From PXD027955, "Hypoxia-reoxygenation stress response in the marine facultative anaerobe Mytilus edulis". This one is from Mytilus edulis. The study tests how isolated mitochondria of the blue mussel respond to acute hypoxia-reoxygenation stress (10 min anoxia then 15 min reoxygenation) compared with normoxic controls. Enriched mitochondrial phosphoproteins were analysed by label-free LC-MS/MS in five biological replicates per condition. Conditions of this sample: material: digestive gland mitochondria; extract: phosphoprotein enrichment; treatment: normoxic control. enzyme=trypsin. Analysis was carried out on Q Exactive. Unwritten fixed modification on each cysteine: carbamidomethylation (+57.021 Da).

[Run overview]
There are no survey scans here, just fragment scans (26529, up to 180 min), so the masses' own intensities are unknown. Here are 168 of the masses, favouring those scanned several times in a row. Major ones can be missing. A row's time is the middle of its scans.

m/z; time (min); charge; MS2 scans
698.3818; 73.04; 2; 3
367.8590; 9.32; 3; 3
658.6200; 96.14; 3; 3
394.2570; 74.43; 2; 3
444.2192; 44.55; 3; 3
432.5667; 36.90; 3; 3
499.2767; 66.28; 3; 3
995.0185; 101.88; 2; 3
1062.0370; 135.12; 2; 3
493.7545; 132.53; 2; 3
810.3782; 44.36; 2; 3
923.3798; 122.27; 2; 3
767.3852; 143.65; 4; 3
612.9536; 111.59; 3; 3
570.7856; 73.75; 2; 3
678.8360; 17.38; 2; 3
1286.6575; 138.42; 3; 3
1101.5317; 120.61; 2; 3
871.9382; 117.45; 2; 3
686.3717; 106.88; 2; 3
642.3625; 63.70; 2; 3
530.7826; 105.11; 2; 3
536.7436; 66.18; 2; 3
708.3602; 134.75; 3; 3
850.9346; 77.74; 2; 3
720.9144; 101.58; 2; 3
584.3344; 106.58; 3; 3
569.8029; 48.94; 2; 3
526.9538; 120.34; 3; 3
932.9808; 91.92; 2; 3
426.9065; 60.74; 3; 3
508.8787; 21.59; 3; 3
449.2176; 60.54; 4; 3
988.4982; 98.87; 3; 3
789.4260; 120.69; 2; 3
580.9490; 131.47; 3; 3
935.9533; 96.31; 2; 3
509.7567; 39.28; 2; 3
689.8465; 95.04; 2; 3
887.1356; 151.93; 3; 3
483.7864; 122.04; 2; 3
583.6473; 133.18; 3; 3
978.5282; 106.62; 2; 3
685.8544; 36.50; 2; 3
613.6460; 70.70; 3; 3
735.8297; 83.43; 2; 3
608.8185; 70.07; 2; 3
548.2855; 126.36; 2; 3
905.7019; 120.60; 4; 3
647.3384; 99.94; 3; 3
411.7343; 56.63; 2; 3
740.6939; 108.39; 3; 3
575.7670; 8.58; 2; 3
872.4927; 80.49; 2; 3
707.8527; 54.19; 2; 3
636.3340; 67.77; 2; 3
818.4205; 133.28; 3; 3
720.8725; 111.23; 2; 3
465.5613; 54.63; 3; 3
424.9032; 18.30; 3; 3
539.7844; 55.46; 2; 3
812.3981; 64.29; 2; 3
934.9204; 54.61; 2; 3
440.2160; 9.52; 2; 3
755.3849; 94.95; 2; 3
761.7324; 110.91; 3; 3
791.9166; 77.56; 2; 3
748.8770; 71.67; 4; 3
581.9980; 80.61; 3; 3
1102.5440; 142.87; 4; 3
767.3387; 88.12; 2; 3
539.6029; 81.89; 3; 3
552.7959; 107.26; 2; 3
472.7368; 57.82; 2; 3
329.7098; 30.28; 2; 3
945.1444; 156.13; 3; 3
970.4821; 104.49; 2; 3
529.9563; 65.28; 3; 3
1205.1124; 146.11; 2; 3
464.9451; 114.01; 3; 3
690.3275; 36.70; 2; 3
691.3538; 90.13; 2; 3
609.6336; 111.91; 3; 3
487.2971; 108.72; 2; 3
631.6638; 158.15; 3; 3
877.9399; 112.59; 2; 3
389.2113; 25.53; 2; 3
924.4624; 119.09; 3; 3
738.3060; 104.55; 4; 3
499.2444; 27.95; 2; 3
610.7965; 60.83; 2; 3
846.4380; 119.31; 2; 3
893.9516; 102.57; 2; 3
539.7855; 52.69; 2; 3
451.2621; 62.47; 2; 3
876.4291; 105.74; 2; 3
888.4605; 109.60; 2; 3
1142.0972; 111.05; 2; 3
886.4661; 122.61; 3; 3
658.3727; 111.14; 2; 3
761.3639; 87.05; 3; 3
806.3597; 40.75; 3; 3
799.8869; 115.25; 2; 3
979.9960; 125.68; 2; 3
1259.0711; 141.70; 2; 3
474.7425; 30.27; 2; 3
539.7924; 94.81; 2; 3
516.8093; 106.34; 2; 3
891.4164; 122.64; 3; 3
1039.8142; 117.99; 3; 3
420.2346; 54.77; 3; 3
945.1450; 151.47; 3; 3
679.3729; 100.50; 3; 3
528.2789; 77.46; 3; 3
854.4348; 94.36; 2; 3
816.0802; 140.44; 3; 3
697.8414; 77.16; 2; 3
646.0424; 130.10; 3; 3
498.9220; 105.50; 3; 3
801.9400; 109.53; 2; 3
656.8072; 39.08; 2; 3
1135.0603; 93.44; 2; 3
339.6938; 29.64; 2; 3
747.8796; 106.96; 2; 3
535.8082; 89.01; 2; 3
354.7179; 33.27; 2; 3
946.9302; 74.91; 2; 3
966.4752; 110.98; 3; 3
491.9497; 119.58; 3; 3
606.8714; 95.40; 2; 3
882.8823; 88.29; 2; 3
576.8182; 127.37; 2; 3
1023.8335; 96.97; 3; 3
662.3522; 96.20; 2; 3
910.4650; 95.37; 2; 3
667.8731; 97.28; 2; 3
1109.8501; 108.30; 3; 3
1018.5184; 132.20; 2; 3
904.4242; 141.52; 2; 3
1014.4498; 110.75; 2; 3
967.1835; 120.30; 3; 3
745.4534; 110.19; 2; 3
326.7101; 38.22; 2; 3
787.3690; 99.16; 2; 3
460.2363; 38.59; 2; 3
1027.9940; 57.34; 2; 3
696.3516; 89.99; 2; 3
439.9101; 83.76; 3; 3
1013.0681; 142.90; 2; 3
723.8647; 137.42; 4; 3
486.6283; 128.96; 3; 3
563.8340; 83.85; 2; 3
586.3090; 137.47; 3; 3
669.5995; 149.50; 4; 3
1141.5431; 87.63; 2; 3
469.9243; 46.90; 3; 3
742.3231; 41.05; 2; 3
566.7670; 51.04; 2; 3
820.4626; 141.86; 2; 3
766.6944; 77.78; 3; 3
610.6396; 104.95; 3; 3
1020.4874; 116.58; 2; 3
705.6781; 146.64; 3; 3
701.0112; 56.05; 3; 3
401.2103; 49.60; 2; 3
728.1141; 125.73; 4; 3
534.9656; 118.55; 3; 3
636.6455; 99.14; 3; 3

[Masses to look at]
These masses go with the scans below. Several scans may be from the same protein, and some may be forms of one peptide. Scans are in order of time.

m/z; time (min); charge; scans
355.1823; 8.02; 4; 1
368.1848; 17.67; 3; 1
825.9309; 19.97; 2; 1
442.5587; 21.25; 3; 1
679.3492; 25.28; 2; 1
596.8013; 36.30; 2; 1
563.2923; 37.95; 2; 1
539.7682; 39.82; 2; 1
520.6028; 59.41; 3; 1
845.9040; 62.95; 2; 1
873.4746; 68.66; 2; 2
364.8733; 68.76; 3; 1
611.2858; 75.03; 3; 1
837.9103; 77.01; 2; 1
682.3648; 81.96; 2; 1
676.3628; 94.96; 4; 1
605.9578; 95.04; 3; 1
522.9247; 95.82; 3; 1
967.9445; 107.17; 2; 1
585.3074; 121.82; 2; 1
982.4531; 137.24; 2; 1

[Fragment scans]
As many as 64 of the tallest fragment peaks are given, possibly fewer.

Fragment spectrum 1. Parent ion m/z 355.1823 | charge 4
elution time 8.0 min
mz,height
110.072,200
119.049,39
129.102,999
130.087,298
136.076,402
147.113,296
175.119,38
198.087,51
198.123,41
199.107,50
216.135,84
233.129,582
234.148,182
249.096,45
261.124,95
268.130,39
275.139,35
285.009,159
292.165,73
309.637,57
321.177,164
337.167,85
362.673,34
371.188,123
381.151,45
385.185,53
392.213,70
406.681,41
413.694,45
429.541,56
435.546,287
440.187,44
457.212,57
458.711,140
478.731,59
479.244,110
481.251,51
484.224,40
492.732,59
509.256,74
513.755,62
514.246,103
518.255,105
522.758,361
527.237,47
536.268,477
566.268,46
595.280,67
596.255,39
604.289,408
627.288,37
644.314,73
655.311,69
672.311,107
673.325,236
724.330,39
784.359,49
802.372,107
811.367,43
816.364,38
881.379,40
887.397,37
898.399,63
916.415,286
Ranked matches:
1. IPYKNEHGSASSK, 99%
Assigned peaks:
129.102 y1-H2O
233.129 int. PY-CO
536.268 y6
604.289 y11++
136.076 immonium Y
522.758 y10++
130.087 y1-NH3
147.113 y1
435.546 y12+++
916.415 y9
673.325 y7
110.072 immonium H
234.148 y2
321.177 y3
458.711 y9++
479.244 y5
802.372 y8
518.255 y6-H2O
514.246 y10-NH3++
261.124 int. PY
337.167 y7++
216.135 y2-H2O
292.165 int. YK
392.213 y4
655.311 y7-H2O
595.280 y11-H2O++
898.399 y9-H2O
513.755 b9++
784.359 y8-H2O
381.151 int. NEH
268.130 y8+++

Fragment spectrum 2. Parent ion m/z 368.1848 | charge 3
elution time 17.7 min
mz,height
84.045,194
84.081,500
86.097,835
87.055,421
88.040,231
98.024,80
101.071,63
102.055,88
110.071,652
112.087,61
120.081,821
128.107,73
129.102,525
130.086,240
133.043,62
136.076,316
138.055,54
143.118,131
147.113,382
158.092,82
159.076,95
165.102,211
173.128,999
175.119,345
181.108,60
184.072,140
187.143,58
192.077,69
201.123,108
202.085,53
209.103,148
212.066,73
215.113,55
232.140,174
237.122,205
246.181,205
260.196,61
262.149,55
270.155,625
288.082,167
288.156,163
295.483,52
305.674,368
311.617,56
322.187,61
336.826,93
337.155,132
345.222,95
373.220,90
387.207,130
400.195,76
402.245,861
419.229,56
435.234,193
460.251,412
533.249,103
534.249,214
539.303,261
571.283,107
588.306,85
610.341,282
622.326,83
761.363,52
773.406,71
Ranked matches:
1. NNTYAHGIGR, 99%
Assigned peaks:
402.245 y4
86.097 immonium L/I
110.071 immonium H
270.155 y5++
87.055 a1
305.674 y6++
175.119 y1
136.076 immonium Y
610.341 y6
539.303 y5
232.140 y2
209.103 int. AH
387.207 y7++
345.222 y3
158.092 y1-NH3
212.066 b2-NH3
773.406 y7
112.087 immonium R-NH3
181.108 int. AH-CO
215.113 y2-NH3

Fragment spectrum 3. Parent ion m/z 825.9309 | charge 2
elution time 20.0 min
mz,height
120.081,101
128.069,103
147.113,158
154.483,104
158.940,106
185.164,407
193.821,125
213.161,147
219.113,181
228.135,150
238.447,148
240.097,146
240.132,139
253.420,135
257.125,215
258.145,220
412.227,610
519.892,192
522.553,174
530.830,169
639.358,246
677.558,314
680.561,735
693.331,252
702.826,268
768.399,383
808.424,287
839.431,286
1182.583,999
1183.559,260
Ranked matches:
1. LVQQSQQAENLHQK, 99%
Assigned peaks:
1182.583 y10
412.227 y3
185.164 a2
768.399 y6
839.431 y7
639.358 y5
258.145 y2-NH3
257.125 int. QQ
147.113 y1
228.135 int. VQ
213.161 b2

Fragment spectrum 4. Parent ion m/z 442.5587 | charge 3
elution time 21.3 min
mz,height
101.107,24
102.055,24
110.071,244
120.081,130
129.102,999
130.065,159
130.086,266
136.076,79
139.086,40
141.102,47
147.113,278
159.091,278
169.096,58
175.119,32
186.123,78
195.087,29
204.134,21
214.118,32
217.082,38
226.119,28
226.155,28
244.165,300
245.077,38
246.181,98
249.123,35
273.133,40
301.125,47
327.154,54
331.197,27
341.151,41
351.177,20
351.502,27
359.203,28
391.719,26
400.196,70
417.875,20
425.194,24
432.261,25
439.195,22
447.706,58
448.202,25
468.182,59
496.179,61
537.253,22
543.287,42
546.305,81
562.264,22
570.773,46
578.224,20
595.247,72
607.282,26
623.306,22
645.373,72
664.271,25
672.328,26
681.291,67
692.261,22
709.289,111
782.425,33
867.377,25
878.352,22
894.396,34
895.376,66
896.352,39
Ranked matches:
1. GKDENHVNWVK, 99%
Assigned peaks:
129.102 y1-H2O
147.113 y1
159.091 immonium W
130.086 y1-NH3
110.071 immonium H
246.181 y2
546.305 y4
186.123 b2
645.373 y5
400.196 int. VNW
681.291 b6
496.179 int. DENH
169.096 b2-NH3
447.706 b8++
570.773 y9++
341.151 b6++
894.396 b8
782.425 y6
391.719 y6++
664.271 b6-NH3
432.261 y3
102.055 immonium E
101.107 immonium K
439.195 b8-NH3++
562.264 y9-NH3++
537.253 int. HVNW
351.177 int. NHV

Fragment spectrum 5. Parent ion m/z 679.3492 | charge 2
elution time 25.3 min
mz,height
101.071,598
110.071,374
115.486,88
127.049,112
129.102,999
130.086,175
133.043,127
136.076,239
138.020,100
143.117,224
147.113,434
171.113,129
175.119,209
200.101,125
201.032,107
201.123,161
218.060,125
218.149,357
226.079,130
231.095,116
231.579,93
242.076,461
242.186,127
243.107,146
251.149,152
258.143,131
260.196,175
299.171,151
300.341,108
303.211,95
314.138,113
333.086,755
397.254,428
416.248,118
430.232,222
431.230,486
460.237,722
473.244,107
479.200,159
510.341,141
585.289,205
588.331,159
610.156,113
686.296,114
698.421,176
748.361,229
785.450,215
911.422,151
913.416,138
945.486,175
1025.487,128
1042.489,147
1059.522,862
Ranked matches:
1. VAQNCSSTLHLK, 99%
Assigned peaks:
129.102 y1-H2O
1059.522 y9
101.071 immonium Q
147.113 y1
397.254 y3
110.071 immonium H
143.117 a2
785.450 y7
585.289 y10-H2O++
698.421 y6
260.196 y2
130.086 y1-NH3
945.486 y8
299.171 b3
1042.489 y9-NH3
510.341 y4
171.113 b2
133.043 immonium C(cam)
242.186 y2-H2O
473.244 y8++
Likely also present: GCDLYCKPSEK [z=2] - b2 218.060, b3 333.086, y4 460.237, y5 588.331, y6 748.361, y7 911.422

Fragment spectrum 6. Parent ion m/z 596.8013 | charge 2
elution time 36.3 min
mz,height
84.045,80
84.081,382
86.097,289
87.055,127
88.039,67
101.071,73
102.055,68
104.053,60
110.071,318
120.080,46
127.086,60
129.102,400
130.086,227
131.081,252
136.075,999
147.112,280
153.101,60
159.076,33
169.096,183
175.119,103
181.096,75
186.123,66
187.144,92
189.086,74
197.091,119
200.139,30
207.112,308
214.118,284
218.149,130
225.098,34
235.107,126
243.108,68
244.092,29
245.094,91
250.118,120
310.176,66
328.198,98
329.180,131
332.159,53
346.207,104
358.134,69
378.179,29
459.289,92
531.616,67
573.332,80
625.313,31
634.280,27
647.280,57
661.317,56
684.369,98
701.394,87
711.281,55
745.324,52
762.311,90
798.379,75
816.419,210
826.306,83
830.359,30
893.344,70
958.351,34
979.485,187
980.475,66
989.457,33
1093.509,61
Ranked matches:
1. VNYDQNIQAK, 99%
Assigned peaks:
136.075 immonium Y
129.102 y1-H2O
84.081 immonium K-NH3
86.097 immonium L/I
214.118 b2
147.112 y1
130.086 y1-NH3
816.419 y7
979.485 y8
329.180 y3-NH3
218.149 y2
87.055 immonium N
197.091 b2-NH3
346.207 y3
328.198 y3-H2O
684.369 y6-NH3
459.289 y4
701.394 y6
84.045 immonium Q-NH3
573.332 y5
101.071 immonium Q
358.134 int. DQN
243.108 int. QN
88.039 immonium D
186.123 a2
200.139 y2-H2O
830.359 b7-NH3
244.092 int. DQ

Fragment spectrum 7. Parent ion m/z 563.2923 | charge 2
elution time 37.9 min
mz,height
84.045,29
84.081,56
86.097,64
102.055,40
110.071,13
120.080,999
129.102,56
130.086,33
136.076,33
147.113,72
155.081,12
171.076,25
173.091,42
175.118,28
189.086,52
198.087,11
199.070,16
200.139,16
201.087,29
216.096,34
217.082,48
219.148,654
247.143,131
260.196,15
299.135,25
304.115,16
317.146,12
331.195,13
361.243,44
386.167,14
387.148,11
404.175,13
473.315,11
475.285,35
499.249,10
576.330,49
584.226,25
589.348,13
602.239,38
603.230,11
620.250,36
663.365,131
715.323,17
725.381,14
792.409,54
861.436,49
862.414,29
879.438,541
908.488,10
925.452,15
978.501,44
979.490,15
Ranked matches:
1. FVSESTNTLK, 99%
Assigned peaks:
120.080 immonium F
219.148 a2
879.438 y8
663.365 y6
247.143 b2
147.113 y1
86.097 immonium L/I
84.081 immonium K-NH3
129.102 y1-H2O
792.409 y7
189.086 int. ST
861.436 y8-H2O
576.330 y5
217.082 int. SE
361.243 y3
978.501 y9
102.055 immonium E
475.285 y4
216.096 int. TN
130.086 y1-NH3
862.414 y8-NH3
84.045 immonium E-H2O
299.135 int. TNT-H2O
171.076 int. ST-H2O
304.115 int. SES
199.070 int. SE-H2O
260.196 y2
404.175 int. STNT
317.146 int. TNT
198.087 int. TN-H2O

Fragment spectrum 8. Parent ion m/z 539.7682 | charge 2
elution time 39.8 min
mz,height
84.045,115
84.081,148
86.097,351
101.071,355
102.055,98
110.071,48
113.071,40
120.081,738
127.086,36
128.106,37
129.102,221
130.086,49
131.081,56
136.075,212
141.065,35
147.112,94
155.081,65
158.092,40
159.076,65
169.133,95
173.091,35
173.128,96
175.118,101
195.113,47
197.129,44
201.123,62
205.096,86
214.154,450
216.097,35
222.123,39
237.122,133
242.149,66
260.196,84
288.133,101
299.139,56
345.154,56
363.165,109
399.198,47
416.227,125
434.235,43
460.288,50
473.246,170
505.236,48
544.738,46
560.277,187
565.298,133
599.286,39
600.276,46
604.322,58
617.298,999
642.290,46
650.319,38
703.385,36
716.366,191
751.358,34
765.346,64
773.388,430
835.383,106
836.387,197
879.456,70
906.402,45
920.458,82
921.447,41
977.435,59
Ranked matches:
1. GTFGVGSGPSGR, 99%
Assigned peaks:
617.298 y7
120.081 immonium F
773.388 y9
716.366 y8
560.277 y6
473.246 y5
416.227 y4
363.165 b4
288.133 b3-H2O
175.118 y1
205.096 int. FG
920.458 y10
155.081 int. GP
159.076 b2
345.154 b4-H2O
131.081 a2
399.198 y4-NH3
600.276 y7-NH3
158.092 y1-NH3
599.286 y7-H2O
127.086 int. GP-CO
141.065 b2-H2O

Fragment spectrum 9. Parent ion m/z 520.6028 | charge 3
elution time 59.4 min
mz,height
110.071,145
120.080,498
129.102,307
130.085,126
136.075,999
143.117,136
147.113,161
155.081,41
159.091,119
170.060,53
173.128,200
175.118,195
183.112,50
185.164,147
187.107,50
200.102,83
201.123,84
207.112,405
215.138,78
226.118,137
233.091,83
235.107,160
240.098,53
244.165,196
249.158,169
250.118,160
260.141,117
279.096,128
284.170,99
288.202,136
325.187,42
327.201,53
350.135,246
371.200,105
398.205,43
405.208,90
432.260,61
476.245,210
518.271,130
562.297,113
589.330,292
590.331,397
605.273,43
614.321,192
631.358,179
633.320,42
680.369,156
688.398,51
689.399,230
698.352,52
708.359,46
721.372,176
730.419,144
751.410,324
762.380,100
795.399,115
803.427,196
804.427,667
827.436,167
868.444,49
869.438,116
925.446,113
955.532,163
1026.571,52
Ranked matches:
1. NYQQAPQVLFSHK, 99%
Assigned peaks:
136.075 immonium Y
120.080 immonium F
129.102 y1-H2O
614.321 y5-NH3
631.358 y5
955.532 y8
147.113 y1
250.118 a2
110.071 immonium H
730.419 y6
518.271 y4
130.085 y1-NH3
371.200 y3
284.170 y2
1026.571 y9
698.352 b12-H2O++
605.273 b5
325.187 int. PQV

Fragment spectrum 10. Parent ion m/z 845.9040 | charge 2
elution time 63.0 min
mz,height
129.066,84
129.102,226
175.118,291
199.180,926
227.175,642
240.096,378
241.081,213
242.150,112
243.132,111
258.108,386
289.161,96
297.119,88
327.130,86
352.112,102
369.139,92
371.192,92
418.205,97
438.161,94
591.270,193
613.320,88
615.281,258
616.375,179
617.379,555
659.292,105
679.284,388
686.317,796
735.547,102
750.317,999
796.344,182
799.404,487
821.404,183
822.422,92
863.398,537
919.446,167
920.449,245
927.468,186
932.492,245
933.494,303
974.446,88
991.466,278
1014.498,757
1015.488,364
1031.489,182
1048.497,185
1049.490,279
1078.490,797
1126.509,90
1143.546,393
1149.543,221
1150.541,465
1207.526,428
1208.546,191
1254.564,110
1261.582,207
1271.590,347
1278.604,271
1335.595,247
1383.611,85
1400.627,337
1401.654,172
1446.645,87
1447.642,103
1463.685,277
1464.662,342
Ranked matches:
1. ILEQESQIANM[Oxidation]ENR, 99%
Assigned peaks:
750.317 y6
199.180 a2
1078.490 y9
686.317 y6-CH4SO
1014.498 y9-CH4SO
227.175 b2
863.398 y7
799.404 y7-CH4SO
1207.526 y10
679.284 y5
1271.590 y11-CH4SO
1464.662 y12
175.118 y1
991.466 y8
615.281 y5-CH4SO
1335.595 y11
927.468 y8-CH4SO
659.292 y11-H2O++
1447.642 y12-H2O isotope
418.205 y3
289.161 y2
371.192 int. LEQ
613.320 b5
974.446 y8-NH3
1446.645 y12-H2O

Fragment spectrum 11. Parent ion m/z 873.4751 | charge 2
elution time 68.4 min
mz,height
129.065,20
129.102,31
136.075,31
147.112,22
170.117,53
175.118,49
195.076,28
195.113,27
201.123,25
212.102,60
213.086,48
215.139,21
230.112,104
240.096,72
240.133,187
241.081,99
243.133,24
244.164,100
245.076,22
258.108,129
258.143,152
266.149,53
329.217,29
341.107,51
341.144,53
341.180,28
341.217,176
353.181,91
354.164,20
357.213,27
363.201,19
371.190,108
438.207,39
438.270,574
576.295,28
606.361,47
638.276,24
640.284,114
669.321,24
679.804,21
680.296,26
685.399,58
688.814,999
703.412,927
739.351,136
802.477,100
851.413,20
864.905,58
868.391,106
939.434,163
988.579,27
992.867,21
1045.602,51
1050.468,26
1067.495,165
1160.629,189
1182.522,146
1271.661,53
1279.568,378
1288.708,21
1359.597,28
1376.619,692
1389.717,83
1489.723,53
Ranked matches: unidentified
Several fragments fit a peptide of similar m/z: QELPPDQAEYCIQR [z=2] - y1 175.118, b2 258.108, b3 371.190, y4 576.295, y5 739.351, y7 939.434, y8 1067.495, y9 1182.522, y10 1279.568, y11 1376.619

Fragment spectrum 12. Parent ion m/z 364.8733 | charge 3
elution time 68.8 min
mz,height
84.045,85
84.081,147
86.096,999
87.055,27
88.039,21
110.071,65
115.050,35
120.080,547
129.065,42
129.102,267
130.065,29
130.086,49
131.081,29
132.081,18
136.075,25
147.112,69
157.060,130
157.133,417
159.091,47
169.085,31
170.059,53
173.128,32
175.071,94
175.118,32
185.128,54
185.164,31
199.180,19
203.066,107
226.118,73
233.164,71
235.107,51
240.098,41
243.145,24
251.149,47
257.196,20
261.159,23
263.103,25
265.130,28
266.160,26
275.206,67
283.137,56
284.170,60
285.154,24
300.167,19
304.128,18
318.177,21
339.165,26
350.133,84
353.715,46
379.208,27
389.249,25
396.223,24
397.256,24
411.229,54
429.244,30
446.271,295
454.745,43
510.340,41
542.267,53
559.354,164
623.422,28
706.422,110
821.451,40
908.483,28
Ranked matches:
1. ALSDFLGNKK, 70%
2. ALSDFIGNKK, 30%
Assigned peaks (first sequence):
86.096 immonium L/I
120.080 immonium F
157.133 a2
446.271 y4
129.102 y1-H2O
559.354 y5
84.081 immonium K-NH3
706.422 y6
203.066 int. SD
175.071 int. SD-CO
350.133 int. SDF
233.164 int. FL-CO
147.112 y1
275.206 y2
411.229 y7++
185.128 b2
235.107 int. DF-CO
130.086 y1-NH3
353.715 y6++
454.745 y8++
821.451 y7
429.244 y4-NH3
908.483 y8
87.055 immonium N
389.249 y3
263.103 int. DF
243.145 int. NK
285.154 int. LGN
261.159 int. FL
88.039 immonium D
257.196 y2-H2O
300.167 int. GNK

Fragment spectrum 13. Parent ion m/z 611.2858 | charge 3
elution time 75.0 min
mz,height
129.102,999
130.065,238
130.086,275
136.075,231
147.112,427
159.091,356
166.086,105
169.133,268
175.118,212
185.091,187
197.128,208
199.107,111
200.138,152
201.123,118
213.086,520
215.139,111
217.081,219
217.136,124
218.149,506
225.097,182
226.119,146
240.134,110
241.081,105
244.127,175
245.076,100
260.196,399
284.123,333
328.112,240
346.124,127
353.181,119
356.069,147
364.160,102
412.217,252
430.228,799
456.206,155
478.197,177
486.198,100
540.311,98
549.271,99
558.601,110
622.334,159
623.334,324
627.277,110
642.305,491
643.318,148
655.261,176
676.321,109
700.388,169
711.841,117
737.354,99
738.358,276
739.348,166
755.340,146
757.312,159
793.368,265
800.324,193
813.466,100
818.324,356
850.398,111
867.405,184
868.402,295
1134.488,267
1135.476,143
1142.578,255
Ranked matches:
1. HSSDEVYHIM[Oxidation]ELDLK, 90%
Assigned peaks:
129.102 y1-H2O
430.228 y7-H2O++
147.112 y1
260.196 y2
818.324 b7
130.086 y1-NH3
136.075 immonium Y
800.324 b7-H2O
225.097 b2
478.197 b8++
655.261 b6
700.388 y6-CH4SO
813.466 y7-CH4SO

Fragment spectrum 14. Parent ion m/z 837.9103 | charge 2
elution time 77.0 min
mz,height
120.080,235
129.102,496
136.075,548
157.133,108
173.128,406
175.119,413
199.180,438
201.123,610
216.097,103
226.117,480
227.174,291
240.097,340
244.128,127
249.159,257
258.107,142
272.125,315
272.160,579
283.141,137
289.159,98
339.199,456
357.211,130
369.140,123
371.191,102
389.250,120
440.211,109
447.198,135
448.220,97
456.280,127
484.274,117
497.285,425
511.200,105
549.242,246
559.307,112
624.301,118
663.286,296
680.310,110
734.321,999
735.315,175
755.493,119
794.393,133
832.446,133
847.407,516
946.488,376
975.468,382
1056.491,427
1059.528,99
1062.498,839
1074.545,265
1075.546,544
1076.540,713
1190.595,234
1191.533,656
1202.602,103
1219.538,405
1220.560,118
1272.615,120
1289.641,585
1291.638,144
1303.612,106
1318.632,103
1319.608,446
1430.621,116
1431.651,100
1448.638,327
Against scan 10, this peptide measures about 15.99 Da lighter. Shared peaks include scan 10's b2, y1 and y2. Shifted by that mass: scan 10's y5 to 663.286, y6 to 734.321, y7 to 847.407, y8 to 975.468, y9 to 1062.498.
Ranked matches:
1. ILEQESQIANMENR, 99%
Assigned peaks:
734.321 y6
1062.498 y9
1191.533 y10
847.407 y7
1319.608 y11
199.180 a2
175.119 y1
975.468 y8
1448.638 y12
663.286 y5
227.174 b2
549.242 y4
456.280 a4
484.274 b4
1430.621 y12-H2O
371.191 int. LEQ
289.159 y2

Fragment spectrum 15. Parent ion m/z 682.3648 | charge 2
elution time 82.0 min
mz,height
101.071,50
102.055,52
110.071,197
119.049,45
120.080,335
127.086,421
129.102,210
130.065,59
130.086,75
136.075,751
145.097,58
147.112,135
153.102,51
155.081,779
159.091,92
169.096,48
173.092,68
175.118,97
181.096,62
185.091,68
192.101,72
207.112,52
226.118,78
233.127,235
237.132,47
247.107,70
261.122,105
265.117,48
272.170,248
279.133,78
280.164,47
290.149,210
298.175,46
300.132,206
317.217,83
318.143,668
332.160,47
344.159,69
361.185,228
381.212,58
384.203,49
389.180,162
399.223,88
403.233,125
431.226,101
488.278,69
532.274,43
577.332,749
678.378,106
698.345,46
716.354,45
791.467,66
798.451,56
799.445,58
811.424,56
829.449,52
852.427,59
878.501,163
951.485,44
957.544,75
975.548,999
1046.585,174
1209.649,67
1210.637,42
Ranked matches:
1. GPYAPSLTPYGIK, 99%
Assigned peaks:
975.548 y9
155.081 b2
136.075 immonium Y
577.332 y5
318.143 b3
127.086 a2
233.127 int. PY-CO
361.185 a4
290.149 a3
129.102 y1-H2O
300.132 b3-H2O
1046.585 y10
878.501 y8
389.180 b4
147.112 y1
678.378 y6
261.122 int. PY
431.226 int. PYGI
399.223 int. PSLT
317.217 y3
957.544 y9-H2O
130.086 y1-NH3
488.278 y9++
185.091 int. PS
1209.649 y11
791.467 y7
169.096 int. AP
332.160 int. PYA
280.164 int. PSL-H2O
298.175 int. PSL

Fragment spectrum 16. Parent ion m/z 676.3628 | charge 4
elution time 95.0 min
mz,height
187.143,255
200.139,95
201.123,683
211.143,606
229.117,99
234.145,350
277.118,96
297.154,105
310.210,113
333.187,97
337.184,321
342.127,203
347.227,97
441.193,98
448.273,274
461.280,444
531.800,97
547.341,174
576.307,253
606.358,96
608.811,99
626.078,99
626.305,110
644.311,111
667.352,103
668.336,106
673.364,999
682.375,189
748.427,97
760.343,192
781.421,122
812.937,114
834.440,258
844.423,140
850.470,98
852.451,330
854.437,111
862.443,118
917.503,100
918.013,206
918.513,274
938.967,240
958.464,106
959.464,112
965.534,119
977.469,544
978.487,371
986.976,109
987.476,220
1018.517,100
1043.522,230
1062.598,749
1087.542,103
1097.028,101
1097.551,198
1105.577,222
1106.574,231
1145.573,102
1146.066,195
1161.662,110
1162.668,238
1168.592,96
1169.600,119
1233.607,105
Ranked matches:
1. TVPLVNTVKDWDVQKDDAEVTLSK at M+2, 90%
Assigned peaks:
201.123 b2
977.469 y9
234.145 y2
448.273 y4
938.967 y16++
1106.574 y10 isotope
1105.577 y10
1146.066 y20++ isotope
547.341 y5
844.423 y8-H2O
862.443 y8
310.210 int. VPL
959.464 y9-H2O
626.305 y16+++
1233.607 y11
1087.542 y10-H2O
1145.573 y20++
608.811 y11-NH3++
347.227 y3
606.358 b6-H2O
1168.592 b21-H2O++

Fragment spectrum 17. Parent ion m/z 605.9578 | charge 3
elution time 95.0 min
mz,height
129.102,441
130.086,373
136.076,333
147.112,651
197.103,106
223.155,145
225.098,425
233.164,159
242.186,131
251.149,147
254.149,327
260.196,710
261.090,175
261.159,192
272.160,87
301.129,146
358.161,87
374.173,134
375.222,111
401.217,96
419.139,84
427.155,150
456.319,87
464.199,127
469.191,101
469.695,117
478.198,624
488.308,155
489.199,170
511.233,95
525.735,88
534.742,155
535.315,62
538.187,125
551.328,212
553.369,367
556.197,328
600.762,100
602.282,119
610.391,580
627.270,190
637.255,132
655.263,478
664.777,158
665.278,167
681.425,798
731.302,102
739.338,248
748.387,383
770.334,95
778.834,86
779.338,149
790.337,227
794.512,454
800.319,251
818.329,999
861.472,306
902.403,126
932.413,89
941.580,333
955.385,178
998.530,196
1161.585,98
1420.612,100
Compared with scan 13, the neutral mass is about 15.98 Da lighter. The peaks in common include scan 13's b2, b6, b7, b8++, y1 and y2.
Ranked matches:
1. HSSDEVYHIMELDLK, 99%
Assigned peaks:
818.329 b7
260.196 y2
147.112 y1
478.198 b8++
655.263 b6
129.102 y1-H2O
225.098 b2
748.387 y6
130.086 y1-NH3
136.076 immonium Y
556.197 b5
861.472 y7
800.319 b7-H2O
790.337 a7
998.530 y8
627.270 a6
955.385 b8
261.090 int. ME
489.199 int. MELD
665.278 b11++ isotope
664.777 b11++
534.742 b9++
488.308 y4
427.155 b4
779.338 b13++ isotope
251.149 int. HI
301.129 int. YH
223.155 int. HI-CO
374.173 int. IME
637.255 b6-H2O
242.186 y2-H2O
538.187 b5-H2O
469.695 b8-H2O++ isotope
375.222 y3
197.103 a2
469.191 b8-H2O++
1161.585 y9
511.233 int. HIME
525.735 b9-H2O++
358.161 int. ELD
778.834 b13++
419.139 int. SSDE
Likely also present: GTIFLAGPPLVK [z=2] - b3 272.160, y4 456.319, y5 553.369, y6 610.391, y7 681.425, y8 794.512, y9 941.580

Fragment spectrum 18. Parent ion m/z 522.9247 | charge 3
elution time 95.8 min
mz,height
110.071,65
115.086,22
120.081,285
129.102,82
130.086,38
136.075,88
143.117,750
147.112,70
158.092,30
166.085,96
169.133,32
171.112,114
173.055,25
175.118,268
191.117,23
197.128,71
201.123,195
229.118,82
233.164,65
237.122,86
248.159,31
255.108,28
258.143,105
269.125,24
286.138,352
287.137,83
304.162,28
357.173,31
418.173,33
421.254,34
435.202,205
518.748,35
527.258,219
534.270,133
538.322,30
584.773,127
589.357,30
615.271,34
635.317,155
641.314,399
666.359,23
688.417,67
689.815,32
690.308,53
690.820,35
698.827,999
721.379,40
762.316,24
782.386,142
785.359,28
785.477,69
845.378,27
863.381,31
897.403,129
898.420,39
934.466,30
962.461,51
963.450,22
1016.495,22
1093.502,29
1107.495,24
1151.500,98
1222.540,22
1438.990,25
Ranked matches:
1. GIDLDRDFTVMER, 99%
Assigned peaks:
698.827 y11++
143.117 a2
641.314 y10++
286.138 b3
120.081 immonium F
175.118 y1
527.258 y8++
435.202 y3
201.123 int. TV
635.317 y5
782.386 y6
534.270 y4
897.403 y7
584.773 y9++
171.112 b2
258.143 a3
1151.500 y9-NH3
287.137 y2-NH3
229.118 int. ID
690.308 y11-NH3++
518.748 y8-NH3++
418.173 y3-NH3
689.815 y11-H2O++
158.092 y1-NH3
304.162 y2

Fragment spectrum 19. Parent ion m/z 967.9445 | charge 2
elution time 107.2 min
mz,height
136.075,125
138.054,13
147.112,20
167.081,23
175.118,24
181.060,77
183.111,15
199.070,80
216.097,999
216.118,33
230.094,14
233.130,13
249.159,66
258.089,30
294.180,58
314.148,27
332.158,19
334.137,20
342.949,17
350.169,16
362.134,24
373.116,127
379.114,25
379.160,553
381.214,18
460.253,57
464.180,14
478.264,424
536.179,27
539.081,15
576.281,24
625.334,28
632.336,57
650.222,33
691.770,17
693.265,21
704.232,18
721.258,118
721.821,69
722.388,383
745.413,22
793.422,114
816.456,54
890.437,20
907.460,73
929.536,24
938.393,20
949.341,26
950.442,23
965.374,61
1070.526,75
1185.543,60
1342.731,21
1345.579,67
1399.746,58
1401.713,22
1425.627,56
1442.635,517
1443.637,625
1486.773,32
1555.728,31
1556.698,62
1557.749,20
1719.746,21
Ranked matches:
1. SQYLPCDYNAPFPSFK at M+1, 99%
Assigned peaks:
216.097 b2
1443.637 y12 isotope
379.160 b3
1442.635 y12
478.264 y4
722.388 y6
373.116 int. PCD
136.075 immonium Y
721.258 int. PCDYNA
793.422 y7
199.070 b2-NH3
1070.526 y9
907.460 y8
721.821 y12++
1345.579 y11
1185.543 y10
294.180 y2
460.253 y4-H2O
650.222 int. PCDYN
1555.728 y13
258.089 int. PC
625.334 y5
314.148 int. FPS-H2O
536.179 int. PCDY
576.281 int. PFPSF
362.134 b3-NH3
147.112 y1
890.437 y8-NH3
332.158 int. FPS
381.214 y3
230.094 int. PC-CO

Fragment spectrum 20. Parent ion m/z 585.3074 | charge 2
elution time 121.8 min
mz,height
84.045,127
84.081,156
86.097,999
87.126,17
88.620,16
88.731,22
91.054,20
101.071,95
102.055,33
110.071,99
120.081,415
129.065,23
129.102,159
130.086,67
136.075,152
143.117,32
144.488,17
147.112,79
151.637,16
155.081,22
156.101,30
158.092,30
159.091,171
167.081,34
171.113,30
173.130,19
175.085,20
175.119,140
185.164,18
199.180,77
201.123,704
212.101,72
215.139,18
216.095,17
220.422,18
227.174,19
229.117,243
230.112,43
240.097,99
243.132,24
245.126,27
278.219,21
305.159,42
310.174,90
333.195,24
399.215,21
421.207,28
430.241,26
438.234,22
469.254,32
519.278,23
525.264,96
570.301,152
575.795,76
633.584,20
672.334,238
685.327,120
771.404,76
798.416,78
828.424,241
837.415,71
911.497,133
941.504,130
Ranked matches:
1. DILGVFSQYK, 90%
Assigned peaks:
86.097 immonium L/I
201.123 a2
120.081 immonium F
229.117 b2
828.424 y7
672.334 y5
129.102 y1-H2O
84.081 immonium K-NH3
136.075 immonium Y
941.504 y8
84.045 immonium Q-NH3
525.264 y4
101.071 immonium Q
310.174 y2
147.112 y1
199.180 int. IL-CO
771.404 y6
130.086 y1-NH3
143.117 int. LG-CO
171.113 int. LG
421.207 y3-NH3
519.278 y9-NH3++
438.234 y3
227.174 int. IL
Likely also present: QELLDTFFR [z=2] - y1 175.119, y3 469.254, y4 570.301, y5 685.327, y6 798.416, y7 911.497

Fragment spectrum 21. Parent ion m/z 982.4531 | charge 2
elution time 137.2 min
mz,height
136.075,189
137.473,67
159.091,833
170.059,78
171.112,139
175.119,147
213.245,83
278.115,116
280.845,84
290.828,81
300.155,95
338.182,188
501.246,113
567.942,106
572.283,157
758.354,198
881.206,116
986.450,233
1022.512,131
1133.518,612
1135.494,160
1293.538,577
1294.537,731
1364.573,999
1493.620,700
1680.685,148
Ranked matches: unidentified

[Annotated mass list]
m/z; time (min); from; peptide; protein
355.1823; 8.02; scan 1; IPYKNEHGSASSK; Failed axon connections homolog (A0A8S3RQK6)
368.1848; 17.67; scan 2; NNTYAHGIGR; Failed axon connections homolog (A0A8S3RQK6)
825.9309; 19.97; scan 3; LVQQSQQAENLHQK; NBR1 (A0A8S3T7U4)
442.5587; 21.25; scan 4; GKDENHVNWVK; CAP1_2 (A0A8S3SJS5)
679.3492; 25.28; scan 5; VAQNCSSTLHLK; NBR1 (A0A8S3T7U4)
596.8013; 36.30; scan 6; VNYDQNIQAK; non-specific serine/threonine protein kinase (A0A8S3UKW2)
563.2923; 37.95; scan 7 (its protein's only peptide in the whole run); FVSESTNTLK; Uncharacterized protein (A0A8S3UD98) (rests on one peptide)
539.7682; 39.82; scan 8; GTFGVGSGPSGR; Large ribosomal subunit protein bL17m (A0A8S3TEI0)
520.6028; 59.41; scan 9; NYQQAPQVLFSHK; Arp2/3 complex 34 kDa subunit (A0A8S3RYD9)
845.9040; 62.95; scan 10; ILEQESQIANM[Oxidation]ENR; SNX8 (A0A8S3V4B8)
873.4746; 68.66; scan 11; unassigned; -
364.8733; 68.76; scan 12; ALSDFLGNKK (I or L uncertain); Failed axon connections homolog (A0A8S3RQK6)
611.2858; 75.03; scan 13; HSSDEVYHIM[Oxidation]ELDLK; Failed axon connections homolog (A0A8S3RQK6)
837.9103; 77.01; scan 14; ILEQESQIANMENR; SNX8 (A0A8S3V4B8)
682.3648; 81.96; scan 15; GPYAPSLTPYGIK; Failed axon connections homolog (A0A8S3RQK6)
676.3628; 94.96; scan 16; TVPLVNTVKDWDVQKDDAEVTLSK at M+2; Uncharacterized protein (A0A8S3QWV2)
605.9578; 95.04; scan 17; HSSDEVYHIMELDLK; Failed axon connections homolog (A0A8S3RQK6)
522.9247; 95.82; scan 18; GIDLDRDFTVMER; Failed axon connections homolog (A0A8S3RQK6)
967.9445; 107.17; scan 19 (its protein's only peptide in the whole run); SQYLPCDYNAPFPSFK at M+1; Uncharacterized protein (A0A8S3PM81) (rests on one peptide)
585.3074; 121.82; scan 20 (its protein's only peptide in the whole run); DILGVFSQYK; TSG101 (A0A8S3U9Q1) (rests on one peptide)
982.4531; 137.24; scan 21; unassigned; -

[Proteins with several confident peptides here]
- Scans 1, 2, 12, 13, 15, 17 and 18: 6 peptides of Failed axon connections homolog (MEDL_21447, A0A8S3RQK6). These scans cover residues 52-64, 74-86, 115-127 and 177-211 of its 280 residues.
- Scans 3 and 5: 2 peptides of NBR1 (MEDL_39668, A0A8S3T7U4). These scans cover residues 74-85 and 357-370 of its 975 residues.